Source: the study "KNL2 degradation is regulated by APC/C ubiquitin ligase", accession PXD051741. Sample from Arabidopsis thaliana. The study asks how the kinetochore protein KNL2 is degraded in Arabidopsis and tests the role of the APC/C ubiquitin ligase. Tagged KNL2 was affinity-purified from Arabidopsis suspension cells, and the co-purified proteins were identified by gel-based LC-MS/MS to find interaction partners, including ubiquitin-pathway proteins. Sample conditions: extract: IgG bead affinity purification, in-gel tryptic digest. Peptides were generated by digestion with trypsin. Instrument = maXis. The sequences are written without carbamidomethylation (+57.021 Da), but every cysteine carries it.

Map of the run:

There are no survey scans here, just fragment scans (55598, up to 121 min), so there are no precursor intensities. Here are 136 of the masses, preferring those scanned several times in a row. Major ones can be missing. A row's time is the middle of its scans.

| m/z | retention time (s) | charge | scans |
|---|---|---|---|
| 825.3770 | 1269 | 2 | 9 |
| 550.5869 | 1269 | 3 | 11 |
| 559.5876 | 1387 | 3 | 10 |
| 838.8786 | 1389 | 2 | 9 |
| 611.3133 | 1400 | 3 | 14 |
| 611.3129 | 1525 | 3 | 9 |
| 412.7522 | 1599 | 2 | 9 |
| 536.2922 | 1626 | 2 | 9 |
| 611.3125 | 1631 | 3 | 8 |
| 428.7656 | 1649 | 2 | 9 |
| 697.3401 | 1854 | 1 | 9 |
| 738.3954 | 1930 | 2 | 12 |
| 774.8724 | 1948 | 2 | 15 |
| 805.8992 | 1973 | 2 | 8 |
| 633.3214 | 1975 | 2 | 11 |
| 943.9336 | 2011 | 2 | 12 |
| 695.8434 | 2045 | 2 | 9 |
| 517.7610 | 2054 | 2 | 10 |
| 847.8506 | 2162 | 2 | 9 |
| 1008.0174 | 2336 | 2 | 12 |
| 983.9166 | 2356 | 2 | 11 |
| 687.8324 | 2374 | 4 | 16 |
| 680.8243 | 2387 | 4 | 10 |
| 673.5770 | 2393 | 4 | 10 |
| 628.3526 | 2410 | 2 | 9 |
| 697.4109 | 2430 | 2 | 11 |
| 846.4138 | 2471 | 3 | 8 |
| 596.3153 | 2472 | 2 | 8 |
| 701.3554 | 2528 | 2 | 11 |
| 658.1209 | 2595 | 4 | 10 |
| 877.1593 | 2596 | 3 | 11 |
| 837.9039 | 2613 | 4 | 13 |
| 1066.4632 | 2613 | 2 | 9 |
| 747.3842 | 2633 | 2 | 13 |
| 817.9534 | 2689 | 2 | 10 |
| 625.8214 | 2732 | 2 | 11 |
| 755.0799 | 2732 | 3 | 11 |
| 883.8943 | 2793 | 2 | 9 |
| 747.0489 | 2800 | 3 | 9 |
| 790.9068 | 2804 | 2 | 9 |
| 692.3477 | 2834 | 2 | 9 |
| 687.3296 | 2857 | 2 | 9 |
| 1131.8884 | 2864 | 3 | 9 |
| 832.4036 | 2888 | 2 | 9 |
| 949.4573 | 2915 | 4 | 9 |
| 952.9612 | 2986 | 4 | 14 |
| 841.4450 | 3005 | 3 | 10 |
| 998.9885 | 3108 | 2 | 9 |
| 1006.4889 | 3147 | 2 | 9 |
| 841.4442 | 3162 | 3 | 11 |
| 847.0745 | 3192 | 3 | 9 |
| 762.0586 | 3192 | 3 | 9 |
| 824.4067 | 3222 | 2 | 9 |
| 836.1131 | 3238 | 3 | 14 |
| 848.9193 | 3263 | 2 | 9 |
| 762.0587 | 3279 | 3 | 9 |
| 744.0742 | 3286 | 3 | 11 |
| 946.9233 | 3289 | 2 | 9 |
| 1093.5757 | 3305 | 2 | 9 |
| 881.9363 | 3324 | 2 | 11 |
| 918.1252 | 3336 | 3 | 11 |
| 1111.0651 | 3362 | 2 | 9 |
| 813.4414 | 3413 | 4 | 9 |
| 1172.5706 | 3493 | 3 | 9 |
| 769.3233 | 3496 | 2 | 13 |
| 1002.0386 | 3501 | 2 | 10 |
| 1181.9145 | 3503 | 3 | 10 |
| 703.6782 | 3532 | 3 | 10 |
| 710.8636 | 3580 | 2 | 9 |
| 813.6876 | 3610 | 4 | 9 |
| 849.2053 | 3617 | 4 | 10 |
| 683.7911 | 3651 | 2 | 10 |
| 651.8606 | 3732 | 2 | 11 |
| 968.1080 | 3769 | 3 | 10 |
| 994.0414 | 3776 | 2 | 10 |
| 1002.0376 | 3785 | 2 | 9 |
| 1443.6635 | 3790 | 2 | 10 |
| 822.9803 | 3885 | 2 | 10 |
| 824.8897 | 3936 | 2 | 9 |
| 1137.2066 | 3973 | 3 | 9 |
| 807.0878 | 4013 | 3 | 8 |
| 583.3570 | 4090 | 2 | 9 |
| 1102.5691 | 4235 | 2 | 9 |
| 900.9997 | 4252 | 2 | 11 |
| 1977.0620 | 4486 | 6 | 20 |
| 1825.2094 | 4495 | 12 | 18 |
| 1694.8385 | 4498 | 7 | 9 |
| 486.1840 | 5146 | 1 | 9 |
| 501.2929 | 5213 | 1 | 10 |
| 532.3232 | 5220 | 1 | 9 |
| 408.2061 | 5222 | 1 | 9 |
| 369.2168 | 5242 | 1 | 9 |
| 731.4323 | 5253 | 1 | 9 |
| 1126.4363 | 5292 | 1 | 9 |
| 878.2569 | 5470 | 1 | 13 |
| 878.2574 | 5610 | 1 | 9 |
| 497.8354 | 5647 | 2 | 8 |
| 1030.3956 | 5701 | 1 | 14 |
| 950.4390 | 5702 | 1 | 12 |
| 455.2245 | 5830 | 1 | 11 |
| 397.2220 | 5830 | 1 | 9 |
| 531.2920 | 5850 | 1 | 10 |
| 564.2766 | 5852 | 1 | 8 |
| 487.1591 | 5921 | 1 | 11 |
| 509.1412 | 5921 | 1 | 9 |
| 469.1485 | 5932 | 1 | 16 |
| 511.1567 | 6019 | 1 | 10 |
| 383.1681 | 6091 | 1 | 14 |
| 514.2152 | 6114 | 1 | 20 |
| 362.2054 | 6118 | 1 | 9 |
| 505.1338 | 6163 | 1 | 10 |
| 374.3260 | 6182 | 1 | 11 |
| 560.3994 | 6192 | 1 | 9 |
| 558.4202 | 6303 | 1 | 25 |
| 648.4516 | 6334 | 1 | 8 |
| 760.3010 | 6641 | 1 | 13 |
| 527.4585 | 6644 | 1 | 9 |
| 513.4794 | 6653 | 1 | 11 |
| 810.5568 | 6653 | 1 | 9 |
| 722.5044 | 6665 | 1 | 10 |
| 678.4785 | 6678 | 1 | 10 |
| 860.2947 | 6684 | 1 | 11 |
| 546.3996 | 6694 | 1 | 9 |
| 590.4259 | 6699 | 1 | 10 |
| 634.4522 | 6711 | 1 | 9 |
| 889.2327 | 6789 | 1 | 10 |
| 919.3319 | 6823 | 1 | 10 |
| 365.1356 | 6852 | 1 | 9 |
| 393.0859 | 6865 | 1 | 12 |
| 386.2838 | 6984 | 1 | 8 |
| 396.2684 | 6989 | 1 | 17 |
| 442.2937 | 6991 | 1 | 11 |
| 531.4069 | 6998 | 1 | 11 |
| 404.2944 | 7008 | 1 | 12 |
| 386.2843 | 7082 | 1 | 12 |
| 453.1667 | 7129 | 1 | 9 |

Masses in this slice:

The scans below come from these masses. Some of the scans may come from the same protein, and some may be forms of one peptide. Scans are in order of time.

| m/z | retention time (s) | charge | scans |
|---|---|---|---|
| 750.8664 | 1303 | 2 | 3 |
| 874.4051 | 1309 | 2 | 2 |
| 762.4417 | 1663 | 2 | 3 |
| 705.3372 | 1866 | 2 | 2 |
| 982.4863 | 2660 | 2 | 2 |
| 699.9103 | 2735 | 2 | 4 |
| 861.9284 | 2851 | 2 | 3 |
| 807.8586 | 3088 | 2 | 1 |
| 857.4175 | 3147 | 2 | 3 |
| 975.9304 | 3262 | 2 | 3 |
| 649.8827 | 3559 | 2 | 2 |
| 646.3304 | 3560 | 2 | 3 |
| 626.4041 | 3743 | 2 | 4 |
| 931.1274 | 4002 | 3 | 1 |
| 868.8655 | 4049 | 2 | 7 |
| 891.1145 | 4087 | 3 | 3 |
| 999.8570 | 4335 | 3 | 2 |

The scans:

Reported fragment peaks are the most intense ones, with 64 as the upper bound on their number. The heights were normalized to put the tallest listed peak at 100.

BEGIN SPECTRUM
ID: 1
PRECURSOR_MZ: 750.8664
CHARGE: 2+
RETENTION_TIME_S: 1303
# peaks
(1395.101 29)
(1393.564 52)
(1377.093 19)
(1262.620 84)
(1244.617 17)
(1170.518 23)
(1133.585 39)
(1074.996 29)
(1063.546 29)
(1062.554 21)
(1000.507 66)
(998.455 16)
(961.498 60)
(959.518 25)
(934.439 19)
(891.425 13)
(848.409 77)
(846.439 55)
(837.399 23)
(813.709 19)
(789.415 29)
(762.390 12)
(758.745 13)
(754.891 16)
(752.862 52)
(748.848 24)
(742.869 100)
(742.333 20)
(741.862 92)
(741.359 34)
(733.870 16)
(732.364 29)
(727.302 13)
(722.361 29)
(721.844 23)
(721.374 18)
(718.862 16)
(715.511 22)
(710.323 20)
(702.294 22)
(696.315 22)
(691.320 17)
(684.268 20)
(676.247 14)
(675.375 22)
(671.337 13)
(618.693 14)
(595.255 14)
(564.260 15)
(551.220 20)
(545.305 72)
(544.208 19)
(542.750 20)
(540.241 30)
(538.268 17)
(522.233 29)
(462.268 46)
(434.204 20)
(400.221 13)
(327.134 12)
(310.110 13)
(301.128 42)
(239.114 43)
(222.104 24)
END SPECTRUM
Peptide candidates:
1. HTEATLSTDEQIR (prob. 99%)
Source protein: hypothetical protein (AT9943_LOCUS2421, A0A7G2DTN6)
Marked peaks: prec-H2O 2+ = 741.862, y11 = 1262.620, y7 = 848.409, y4 = 545.305, y8 = 961.498, b2 = 239.114, y10 = 1133.585, b5 = 540.241, b5-H2O = 522.233, y9 = 1062.554, y11-H2O = 1244.617

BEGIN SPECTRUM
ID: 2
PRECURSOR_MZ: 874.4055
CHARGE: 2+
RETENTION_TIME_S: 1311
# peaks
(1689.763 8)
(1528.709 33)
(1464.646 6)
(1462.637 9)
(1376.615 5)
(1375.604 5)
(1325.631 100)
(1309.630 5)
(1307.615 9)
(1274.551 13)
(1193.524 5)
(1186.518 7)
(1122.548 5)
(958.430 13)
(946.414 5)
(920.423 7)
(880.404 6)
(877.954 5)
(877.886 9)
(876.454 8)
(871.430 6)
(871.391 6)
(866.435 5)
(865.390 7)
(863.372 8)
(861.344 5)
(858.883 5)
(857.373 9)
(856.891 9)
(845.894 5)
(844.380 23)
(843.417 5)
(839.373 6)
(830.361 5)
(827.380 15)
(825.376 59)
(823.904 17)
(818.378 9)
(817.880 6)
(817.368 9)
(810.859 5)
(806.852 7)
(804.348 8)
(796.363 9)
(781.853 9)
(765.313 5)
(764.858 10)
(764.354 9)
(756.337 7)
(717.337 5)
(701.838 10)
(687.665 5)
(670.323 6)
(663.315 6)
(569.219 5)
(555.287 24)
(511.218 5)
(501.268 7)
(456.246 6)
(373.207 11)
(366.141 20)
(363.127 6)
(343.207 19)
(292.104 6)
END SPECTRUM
Peptide candidates:
1. SVVSTSTQNSSDPDPAR (prob. 99%)
Source protein: Uncharacterized protein T2E22.5 (T2E22.5, Q9C7B4)
Marked peaks: y5 = 555.287, y8 = 844.380, y3 = 343.207, y12 = 1274.551, b4 = 373.207, y14 = 1462.637, b5-H2O = 456.246, y13 isotope = 1376.615, y13 = 1375.604, b12 = 1193.524

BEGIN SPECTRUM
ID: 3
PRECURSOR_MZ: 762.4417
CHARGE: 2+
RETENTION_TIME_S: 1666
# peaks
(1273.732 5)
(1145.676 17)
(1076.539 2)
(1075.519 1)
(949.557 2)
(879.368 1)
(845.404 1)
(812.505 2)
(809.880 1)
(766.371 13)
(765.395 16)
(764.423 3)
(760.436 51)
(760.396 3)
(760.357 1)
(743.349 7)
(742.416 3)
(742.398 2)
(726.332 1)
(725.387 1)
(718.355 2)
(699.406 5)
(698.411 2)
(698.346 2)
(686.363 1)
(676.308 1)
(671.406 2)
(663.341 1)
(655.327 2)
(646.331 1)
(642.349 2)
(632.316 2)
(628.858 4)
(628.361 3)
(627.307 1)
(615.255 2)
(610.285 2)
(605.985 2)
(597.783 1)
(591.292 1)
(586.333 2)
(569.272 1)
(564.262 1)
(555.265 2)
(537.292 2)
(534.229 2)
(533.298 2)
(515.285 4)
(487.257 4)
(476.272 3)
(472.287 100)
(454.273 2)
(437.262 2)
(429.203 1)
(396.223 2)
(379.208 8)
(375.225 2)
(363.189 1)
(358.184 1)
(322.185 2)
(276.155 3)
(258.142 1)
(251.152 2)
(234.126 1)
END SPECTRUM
Peptide candidates:
1. LHQPVHLLVGTPGR (prob. 99%)
Source protein: DEAD-box ATP-dependent RNA helicase 12 (RH12, Q9M2E0)
Marked peaks: y11 = 1145.676, b3 = 379.208, y12 = 1273.732, y7 = 699.406, y5 = 487.257, y12-NH3 2+ = 628.858, y12-H2O 2+ = 628.361, y6 = 586.333, y9 = 949.557, y8 = 812.505, b2 = 251.152

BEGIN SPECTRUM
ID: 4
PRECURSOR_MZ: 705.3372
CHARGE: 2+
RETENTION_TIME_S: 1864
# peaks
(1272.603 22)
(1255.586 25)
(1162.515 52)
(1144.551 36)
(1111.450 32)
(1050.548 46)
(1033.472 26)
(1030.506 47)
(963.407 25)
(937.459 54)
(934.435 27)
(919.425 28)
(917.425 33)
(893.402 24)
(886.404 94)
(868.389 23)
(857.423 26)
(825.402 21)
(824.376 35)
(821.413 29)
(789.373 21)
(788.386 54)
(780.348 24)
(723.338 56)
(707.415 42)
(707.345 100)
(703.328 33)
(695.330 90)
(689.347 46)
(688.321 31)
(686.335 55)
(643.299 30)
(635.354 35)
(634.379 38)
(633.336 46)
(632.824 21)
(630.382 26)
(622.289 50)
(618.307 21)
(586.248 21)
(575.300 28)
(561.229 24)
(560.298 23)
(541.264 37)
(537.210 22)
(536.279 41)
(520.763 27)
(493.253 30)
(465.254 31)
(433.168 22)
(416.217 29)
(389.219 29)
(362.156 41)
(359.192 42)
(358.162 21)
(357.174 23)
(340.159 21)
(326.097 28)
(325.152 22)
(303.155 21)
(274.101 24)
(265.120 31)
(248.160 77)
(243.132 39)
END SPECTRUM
Peptide candidates:
1. HQNLETYFETK (prob. 99%)
Source protein: Outer envelope protein 64, chloroplastic (OEP64, Q9LVH5)
Marked peaks: b7 = 886.404, y2 = 248.160, b6 = 723.338, y6 = 788.386, b9 = 1162.515, b5 = 622.289, y8 = 1030.506, y3-H2O = 359.192, b3-H2O = 362.156, y9 = 1144.551, y7 = 917.425, a4 = 465.254, b4 = 493.253, b8 = 1033.472, y10-NH3 = 1255.586, b7-H2O = 868.389, int NLE = 357.174, y10 = 1272.603

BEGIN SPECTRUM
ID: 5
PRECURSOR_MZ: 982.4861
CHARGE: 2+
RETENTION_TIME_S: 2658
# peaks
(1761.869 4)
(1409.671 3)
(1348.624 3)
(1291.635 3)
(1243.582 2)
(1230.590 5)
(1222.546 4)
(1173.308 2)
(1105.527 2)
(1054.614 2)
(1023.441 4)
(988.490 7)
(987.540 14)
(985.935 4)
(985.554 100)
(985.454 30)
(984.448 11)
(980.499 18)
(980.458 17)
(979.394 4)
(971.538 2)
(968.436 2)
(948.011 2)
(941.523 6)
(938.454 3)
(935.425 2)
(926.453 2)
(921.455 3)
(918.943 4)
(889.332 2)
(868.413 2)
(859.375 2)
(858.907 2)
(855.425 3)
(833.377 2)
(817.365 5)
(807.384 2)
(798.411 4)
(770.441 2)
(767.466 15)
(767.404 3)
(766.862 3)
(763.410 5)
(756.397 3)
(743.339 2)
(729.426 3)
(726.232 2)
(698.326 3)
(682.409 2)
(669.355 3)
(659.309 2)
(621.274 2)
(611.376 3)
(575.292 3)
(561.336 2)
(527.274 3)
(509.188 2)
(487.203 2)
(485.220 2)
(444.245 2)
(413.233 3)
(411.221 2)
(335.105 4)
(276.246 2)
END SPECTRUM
Peptide candidates:
1. MYQTEQELGTEIKPIPS (prob. 75%)
Source protein: DEAD-box ATP-dependent RNA helicase 12 (RH12, Q9M2E0) (or a close relative), if the peptide is right
Marked peaks: y9 = 941.523, b15 = 1761.869, b8 = 1023.441, y4 = 413.233, b16-NH3 2+ = 921.455, y10 = 1054.614

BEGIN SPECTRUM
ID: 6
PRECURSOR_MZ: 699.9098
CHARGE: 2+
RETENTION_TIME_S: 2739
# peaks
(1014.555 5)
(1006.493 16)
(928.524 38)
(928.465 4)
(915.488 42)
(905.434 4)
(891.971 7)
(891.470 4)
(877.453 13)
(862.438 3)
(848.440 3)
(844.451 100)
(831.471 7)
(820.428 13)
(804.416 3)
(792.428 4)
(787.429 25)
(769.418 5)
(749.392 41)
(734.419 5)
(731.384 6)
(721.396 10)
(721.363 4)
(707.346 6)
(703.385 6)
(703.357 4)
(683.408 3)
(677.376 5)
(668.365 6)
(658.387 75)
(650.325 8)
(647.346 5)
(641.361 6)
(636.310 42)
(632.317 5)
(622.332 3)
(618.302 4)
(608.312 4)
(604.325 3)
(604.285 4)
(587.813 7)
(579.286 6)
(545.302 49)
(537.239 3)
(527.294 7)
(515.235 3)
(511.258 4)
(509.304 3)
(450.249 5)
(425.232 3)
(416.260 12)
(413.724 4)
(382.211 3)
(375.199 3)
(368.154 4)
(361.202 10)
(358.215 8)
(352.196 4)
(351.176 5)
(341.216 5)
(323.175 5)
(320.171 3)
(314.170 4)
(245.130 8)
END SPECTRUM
Peptide candidates:
1. LMLLPPPQPAPPK (prob. 90%)
Source protein: Outer envelope protein 64, chloroplastic (OEP64, Q9LVH5)
Marked peaks: y9 = 928.524, b3 = 358.215, b2 = 245.130, y8 = 831.471, y3 = 341.216, y7 = 734.419, y5 = 509.304

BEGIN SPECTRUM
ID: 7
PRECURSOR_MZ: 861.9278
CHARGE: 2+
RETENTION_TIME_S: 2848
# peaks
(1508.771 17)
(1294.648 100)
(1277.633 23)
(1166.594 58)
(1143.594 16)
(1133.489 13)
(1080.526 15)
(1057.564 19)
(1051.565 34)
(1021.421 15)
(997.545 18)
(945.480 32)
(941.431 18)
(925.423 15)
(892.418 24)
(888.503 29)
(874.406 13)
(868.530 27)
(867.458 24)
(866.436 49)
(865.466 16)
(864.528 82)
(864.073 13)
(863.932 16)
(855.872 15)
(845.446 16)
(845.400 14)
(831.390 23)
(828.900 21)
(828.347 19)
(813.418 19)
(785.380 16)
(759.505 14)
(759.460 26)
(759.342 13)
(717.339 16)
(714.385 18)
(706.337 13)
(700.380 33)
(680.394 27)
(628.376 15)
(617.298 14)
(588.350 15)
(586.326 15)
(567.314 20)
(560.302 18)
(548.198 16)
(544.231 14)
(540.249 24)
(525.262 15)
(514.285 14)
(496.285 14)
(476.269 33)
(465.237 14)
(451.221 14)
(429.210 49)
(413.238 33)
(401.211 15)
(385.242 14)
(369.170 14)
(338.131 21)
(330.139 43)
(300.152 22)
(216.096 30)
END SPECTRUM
Peptide candidates:
1. SQNVQDYEGIIELSK (prob. 99%)
Source protein: hypothetical protein (AT9943_LOCUS2421, A0A7G2DTN6)
Marked peaks: y11 = 1294.648, y10 = 1166.594, b4 = 429.210, b3 = 330.139, y9 = 1051.565, int EGII = 413.238, y4 = 476.269, b2 = 216.096, y8 = 888.503, y7 = 759.460, y11-NH3 = 1277.633, a4 = 401.211, b9 = 1021.421

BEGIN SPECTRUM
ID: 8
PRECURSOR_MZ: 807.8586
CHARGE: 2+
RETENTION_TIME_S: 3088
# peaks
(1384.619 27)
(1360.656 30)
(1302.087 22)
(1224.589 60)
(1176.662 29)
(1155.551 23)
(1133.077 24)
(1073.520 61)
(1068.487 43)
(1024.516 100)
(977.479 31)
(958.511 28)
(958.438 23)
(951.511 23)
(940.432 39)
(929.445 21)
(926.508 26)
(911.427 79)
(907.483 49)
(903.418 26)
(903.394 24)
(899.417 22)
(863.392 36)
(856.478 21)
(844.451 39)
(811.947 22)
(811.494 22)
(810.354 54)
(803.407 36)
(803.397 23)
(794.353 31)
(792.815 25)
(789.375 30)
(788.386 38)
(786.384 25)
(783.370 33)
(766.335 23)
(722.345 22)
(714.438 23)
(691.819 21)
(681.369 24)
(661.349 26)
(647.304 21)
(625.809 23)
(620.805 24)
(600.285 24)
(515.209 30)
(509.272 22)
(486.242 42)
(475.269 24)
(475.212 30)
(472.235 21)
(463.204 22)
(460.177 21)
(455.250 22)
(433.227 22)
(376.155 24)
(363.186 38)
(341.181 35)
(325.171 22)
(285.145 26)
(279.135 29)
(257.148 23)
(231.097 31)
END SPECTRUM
Peptide candidates:
1. TENDMLQCFIESK (prob. 99%)
Source protein: Sterol 14-demethylase (CYP51G1, Q9SAA9)
Marked peaks: y8 = 1024.516, y7 = 911.427, y3 = 363.186, y6 = 783.370, b2 = 231.097, y11 = 1384.619, y6-NH3 = 766.335, y9 = 1155.551

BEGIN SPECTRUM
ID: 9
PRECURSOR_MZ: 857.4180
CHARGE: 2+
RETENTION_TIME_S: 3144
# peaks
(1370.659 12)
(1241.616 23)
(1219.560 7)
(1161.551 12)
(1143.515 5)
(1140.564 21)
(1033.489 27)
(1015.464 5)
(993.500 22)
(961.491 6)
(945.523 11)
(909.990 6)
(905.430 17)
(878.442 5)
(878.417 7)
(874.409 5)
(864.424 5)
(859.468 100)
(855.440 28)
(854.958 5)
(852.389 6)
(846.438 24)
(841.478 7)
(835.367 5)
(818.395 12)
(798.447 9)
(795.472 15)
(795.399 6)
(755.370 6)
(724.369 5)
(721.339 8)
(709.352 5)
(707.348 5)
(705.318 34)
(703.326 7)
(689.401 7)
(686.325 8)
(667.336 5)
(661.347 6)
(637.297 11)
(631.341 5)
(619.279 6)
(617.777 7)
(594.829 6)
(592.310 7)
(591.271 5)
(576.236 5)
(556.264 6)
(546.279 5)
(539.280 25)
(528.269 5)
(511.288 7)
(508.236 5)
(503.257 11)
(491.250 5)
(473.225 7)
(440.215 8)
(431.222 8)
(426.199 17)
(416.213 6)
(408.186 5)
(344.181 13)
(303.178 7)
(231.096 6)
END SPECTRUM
Peptide candidates:
1. TELETFFGQNALESK (prob. 99%)
Source protein: Aldehyde dehydrogenase family 3 member I1, chloroplastic (ALDH3I1, Q8W033)
Marked peaks: y8 = 846.438, y11 = 1241.616, y9 = 993.500, y10 = 1140.564, b3 = 344.181, y12 = 1370.659, b6 = 721.339, b4 = 473.225, b6-H2O = 703.326, y6 = 661.347, b2 = 231.096, b5-H2O = 556.264, int LETF = 491.250

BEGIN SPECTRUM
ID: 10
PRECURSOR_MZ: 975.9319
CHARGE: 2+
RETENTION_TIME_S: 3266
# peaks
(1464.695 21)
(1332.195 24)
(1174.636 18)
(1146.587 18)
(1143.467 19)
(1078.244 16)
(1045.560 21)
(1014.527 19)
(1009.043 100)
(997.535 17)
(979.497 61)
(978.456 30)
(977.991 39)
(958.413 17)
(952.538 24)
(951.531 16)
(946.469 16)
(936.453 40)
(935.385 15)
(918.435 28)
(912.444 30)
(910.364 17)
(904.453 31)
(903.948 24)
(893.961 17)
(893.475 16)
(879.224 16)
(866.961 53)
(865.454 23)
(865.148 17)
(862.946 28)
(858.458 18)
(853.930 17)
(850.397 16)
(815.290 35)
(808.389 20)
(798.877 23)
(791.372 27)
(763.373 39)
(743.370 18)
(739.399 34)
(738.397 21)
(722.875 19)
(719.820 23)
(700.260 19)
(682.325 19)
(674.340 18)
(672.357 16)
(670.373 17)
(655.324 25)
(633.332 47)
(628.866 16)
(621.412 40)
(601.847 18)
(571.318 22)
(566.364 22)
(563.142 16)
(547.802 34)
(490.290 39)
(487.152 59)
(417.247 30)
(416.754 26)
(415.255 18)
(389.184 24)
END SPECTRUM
Peptide candidates:
1. YFANQALQSIDNVM(ox)M(ox)SS (prob. 90%)
Source protein: Serine/threonine-protein phosphatase 2A 65 kDa regulatory subunit A gamma isoform (PP2AA3, Q38951)
Marked peaks: y4 = 487.152, b8 = 936.453, y7 = 815.290, b8-H2O = 918.435, b7-NH3 = 791.372, b13 = 1464.695, b7 = 808.389, y10 = 1143.467, y6 = 700.260, y8-H2O = 910.364

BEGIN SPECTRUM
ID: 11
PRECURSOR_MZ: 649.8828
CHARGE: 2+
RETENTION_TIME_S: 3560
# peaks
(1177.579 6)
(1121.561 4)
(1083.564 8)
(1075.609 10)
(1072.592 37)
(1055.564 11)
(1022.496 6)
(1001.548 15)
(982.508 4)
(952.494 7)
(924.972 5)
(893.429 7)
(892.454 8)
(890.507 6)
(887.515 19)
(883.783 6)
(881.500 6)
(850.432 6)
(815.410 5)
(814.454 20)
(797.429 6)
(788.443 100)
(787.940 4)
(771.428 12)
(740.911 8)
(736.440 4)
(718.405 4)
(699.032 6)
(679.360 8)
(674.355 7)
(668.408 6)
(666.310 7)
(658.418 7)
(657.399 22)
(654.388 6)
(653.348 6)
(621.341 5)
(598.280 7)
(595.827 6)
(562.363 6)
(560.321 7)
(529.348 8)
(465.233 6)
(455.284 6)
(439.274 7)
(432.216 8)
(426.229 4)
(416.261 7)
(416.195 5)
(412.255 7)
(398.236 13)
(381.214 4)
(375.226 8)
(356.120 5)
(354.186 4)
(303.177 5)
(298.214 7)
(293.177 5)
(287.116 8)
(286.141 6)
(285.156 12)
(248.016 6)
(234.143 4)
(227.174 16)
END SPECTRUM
Peptide candidates:
1. LLANVMQLLQR (prob. 99%)
Source protein: Outer envelope protein 64, chloroplastic (OEP64, Q9LVH5)
Marked peaks: y6 = 788.443, y9 = 1072.592, y5 = 657.399, y7 = 887.515, b2 = 227.174, y8 = 1001.548, y6-NH3 = 771.428, int ANV = 285.156, y9-NH3 = 1055.564, y4 = 529.348, b4 = 412.255, b3 = 298.214, y3 = 416.261, y2 = 303.177, int ANVM = 416.195

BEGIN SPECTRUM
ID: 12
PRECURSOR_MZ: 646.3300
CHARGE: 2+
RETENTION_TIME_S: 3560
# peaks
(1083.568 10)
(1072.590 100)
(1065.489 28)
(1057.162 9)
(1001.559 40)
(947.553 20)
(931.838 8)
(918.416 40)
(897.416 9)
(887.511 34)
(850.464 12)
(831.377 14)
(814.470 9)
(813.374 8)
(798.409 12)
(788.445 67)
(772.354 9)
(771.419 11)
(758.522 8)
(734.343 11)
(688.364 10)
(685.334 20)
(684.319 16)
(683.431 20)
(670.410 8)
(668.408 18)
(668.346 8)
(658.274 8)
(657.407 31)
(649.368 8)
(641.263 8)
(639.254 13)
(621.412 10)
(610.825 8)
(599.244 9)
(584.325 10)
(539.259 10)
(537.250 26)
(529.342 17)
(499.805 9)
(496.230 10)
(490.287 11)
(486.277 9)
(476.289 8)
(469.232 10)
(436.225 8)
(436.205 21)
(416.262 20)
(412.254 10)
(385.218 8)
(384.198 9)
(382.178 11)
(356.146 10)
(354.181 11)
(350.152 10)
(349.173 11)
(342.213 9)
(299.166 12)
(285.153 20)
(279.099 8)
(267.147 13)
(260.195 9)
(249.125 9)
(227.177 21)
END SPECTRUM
Peptide candidates:
1. LIFSFFTSDSK (prob. 99%)
Source protein: Sterol 14-demethylase (CYP51G1, Q9SAA9)
Marked peaks: y8 = 918.416, y9 = 1065.489, y5 = 537.250, y4 = 436.205, b2 = 227.177, y6 = 684.319, y7 = 831.377, y3 = 349.173, y7-H2O = 813.374

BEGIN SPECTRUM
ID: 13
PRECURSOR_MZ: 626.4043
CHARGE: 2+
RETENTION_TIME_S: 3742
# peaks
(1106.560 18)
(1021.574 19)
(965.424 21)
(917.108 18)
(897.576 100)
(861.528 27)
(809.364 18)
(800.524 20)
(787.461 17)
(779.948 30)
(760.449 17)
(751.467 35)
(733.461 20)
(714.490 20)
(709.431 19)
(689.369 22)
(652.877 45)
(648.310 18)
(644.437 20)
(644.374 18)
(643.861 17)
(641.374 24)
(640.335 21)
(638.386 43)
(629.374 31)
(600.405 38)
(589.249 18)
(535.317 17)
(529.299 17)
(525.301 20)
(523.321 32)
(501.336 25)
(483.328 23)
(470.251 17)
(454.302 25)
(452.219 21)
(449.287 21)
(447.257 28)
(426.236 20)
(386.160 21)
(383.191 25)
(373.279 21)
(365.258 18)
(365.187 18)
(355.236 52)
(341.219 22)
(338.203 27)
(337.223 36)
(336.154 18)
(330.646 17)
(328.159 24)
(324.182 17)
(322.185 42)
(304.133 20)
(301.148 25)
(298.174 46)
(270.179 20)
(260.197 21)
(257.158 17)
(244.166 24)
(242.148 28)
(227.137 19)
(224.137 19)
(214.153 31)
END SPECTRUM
Peptide candidates:
1. QILPSIVQLLK (prob. 99%)
Source protein: hypothetical protein (AT9943_LOCUS2421, A0A7G2DTN6)
Marked peaks: y8 = 897.576, b3 = 355.236, int LPS = 298.174, int PSIVQL = 638.386, y5 = 600.405, b3-H2O = 337.223, b7 = 751.467, a2 = 214.153, b2 = 242.148, b3-NH3 = 338.203, b8-H2O = 861.528, int IVQL = 454.302, y4 = 501.336, y4-H2O = 483.328, int IVQ = 341.219, y3 = 373.279, y2 = 260.197, y8 2+ = 449.287, int PSIVQ = 525.301, y7 = 800.524, b7-H2O = 733.461, b2-H2O = 224.137

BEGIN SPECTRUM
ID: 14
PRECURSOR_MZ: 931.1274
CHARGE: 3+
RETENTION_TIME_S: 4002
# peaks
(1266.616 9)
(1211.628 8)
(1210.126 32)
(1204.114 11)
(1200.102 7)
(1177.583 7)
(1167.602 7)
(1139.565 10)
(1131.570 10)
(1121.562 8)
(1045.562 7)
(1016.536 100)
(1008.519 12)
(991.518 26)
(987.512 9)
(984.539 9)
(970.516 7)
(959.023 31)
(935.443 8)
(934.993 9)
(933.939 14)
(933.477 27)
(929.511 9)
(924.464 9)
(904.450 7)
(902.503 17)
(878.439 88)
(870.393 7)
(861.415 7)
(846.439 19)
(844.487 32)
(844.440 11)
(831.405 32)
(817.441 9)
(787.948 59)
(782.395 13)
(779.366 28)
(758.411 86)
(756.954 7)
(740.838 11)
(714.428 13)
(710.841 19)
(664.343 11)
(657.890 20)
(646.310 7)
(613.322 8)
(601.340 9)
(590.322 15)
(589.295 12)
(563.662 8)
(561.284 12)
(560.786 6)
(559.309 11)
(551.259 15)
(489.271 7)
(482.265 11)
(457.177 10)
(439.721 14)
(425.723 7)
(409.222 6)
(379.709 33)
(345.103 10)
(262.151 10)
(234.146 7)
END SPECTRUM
Peptide candidates:
1. FLLDTVQTM(ox)YPSLQEYSSIVTDPK (prob. 90%)
Source protein: Outer envelope protein 64, chloroplastic (OEP64, Q9LVH5)
Marked peaks: y9-H2O = 991.518, b5 = 590.322, y14 2+ = 782.395, y5 = 559.309, y11 = 1266.616, b7 = 817.441, b4 = 489.271, y10-H2O 2+ = 560.786

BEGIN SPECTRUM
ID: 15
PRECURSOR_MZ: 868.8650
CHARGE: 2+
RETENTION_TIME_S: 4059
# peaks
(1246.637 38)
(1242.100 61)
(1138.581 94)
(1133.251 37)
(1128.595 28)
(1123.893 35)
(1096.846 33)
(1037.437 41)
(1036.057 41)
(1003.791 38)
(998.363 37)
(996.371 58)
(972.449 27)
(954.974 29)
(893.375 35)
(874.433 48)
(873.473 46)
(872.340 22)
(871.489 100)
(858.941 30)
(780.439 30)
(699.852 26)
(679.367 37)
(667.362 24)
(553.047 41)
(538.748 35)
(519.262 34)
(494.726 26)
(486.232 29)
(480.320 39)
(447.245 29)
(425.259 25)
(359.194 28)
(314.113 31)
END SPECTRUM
Peptide candidates: unassigned

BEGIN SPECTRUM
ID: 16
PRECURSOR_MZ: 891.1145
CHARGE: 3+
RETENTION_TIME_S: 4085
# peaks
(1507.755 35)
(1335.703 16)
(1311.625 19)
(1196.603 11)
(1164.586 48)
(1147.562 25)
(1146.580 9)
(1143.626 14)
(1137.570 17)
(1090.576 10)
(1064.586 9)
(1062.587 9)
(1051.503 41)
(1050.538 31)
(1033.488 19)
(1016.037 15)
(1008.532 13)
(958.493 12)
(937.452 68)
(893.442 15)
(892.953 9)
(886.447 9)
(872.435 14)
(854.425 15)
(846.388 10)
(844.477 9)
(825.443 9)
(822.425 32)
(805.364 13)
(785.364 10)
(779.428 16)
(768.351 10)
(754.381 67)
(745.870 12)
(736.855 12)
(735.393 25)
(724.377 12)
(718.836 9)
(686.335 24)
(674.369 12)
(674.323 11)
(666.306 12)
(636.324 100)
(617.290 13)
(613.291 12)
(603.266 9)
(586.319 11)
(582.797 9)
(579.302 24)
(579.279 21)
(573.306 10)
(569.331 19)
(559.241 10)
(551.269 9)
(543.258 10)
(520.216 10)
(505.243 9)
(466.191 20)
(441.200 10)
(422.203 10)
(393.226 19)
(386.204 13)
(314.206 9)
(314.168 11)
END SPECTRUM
Peptide candidates:
1. SSYGAISNTGIIPVSSSLDSVGWFAR (prob. 99%)
Source protein: Outer envelope protein 64, chloroplastic (OEP64, Q9LVH5)
Marked peaks: y5 = 636.324, y8 = 937.452, y14 2+ = 754.381, b12 = 1164.586, b11 = 1051.503, y14 = 1507.755, y7 = 822.425, y9 = 1050.538, b12-NH3 = 1147.562, y6 = 735.393, y4 = 579.302, b6 = 579.279, b5 = 466.191, b11-H2O = 1033.488, y3 = 393.226, y12 = 1311.625, y10 = 1137.570, int AISN = 386.204, b7 = 666.306, y14-NH3 2+ = 745.870, b12-H2O = 1146.580

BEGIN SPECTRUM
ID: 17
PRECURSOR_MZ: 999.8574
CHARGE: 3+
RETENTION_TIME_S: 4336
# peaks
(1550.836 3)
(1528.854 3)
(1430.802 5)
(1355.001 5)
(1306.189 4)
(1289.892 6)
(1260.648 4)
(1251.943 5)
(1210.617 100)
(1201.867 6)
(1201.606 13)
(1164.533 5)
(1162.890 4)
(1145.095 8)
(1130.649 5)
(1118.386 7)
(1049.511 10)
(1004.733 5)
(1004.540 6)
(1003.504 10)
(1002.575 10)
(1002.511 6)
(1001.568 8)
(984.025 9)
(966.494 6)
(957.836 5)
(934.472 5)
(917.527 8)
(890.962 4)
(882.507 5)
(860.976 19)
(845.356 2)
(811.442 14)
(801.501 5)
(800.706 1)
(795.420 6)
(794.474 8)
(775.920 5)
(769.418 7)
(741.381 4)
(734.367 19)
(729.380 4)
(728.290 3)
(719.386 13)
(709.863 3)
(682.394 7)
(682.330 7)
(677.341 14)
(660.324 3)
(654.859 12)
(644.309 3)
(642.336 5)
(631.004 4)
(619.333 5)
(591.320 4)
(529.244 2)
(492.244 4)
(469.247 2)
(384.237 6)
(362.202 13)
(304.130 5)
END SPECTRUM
Peptide candidates:
1. VPIAATGAISIENAEIAVLDSDIGSVESQK (prob. 90%)
Source protein: Dolichyl-diphosphooligosaccharide--protein glycosyltransferase subunit 2 (RPN2, Q93Z16)
Marked peaks: y7 = 734.367, y6 = 677.341, y3 = 362.202, y10 = 1049.511, b9 = 794.474, y11 = 1164.533, y6-NH3 = 660.324, b16 = 1550.836

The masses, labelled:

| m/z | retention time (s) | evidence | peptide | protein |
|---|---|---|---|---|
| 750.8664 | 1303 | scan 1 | HTEATLSTDEQIR | hypothetical protein (A0A7G2DTN6) |
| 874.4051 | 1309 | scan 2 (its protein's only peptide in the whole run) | SVVSTSTQNSSDPDPAR | T2E22.5 (rests on one peptide) |
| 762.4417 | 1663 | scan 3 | LHQPVHLLVGTPGR | RH12 |
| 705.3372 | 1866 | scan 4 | HQNLETYFETK | OEP64 |
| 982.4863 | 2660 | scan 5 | MYQTEQELGTEIKPIPS (uncertain) | RH12 (or a close relative), if the peptide is right |
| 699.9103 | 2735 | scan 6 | LMLLPPPQPAPPK | OEP64 |
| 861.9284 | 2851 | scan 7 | SQNVQDYEGIIELSK | hypothetical protein (A0A7G2DTN6) |
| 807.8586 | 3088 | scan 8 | TENDMLQCFIESK | CYP51G1 |
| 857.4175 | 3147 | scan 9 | TELETFFGQNALESK | ALDH3I1 |
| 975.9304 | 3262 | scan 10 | YFANQALQSIDNVM(ox)M(ox)SS | PP2AA3 |
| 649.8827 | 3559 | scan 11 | LLANVMQLLQR | OEP64 |
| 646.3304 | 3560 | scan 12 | LIFSFFTSDSK | CYP51G1 |
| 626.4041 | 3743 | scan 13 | QILPSIVQLLK | hypothetical protein (A0A7G2DTN6) |
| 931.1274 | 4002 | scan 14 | FLLDTVQTM(ox)YPSLQEYSSIVTDPK | OEP64 |
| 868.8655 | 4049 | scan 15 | not assigned | - |
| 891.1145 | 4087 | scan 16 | SSYGAISNTGIIPVSSSLDSVGWFAR | OEP64 |
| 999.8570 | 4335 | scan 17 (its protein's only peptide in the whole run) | VPIAATGAISIENAEIAVLDSDIGSVESQK | RPN2 (rests on one peptide) |

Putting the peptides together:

- Scans 1, 7 and 13: 3 peptides of hypothetical protein (AT9943_LOCUS2421, A0A7G2DTN6). These scans cover residues 29-43, 148-160 and 316-326 of its 576 residues.
- Scans 4, 6, 11, 14 and 16: 5 peptides of Outer envelope protein 64, chloroplastic (OEP64, Q9LVH5). These scans cover residues 41-53, 182-207, 269-279, 302-312 and 439-462 of its 589 residues.
- Scans 8 and 12: 2 peptides of Sterol 14-demethylase (CYP51G1, Q9SAA9). These scans cover residues 25-35 and 254-266 of its 488 residues.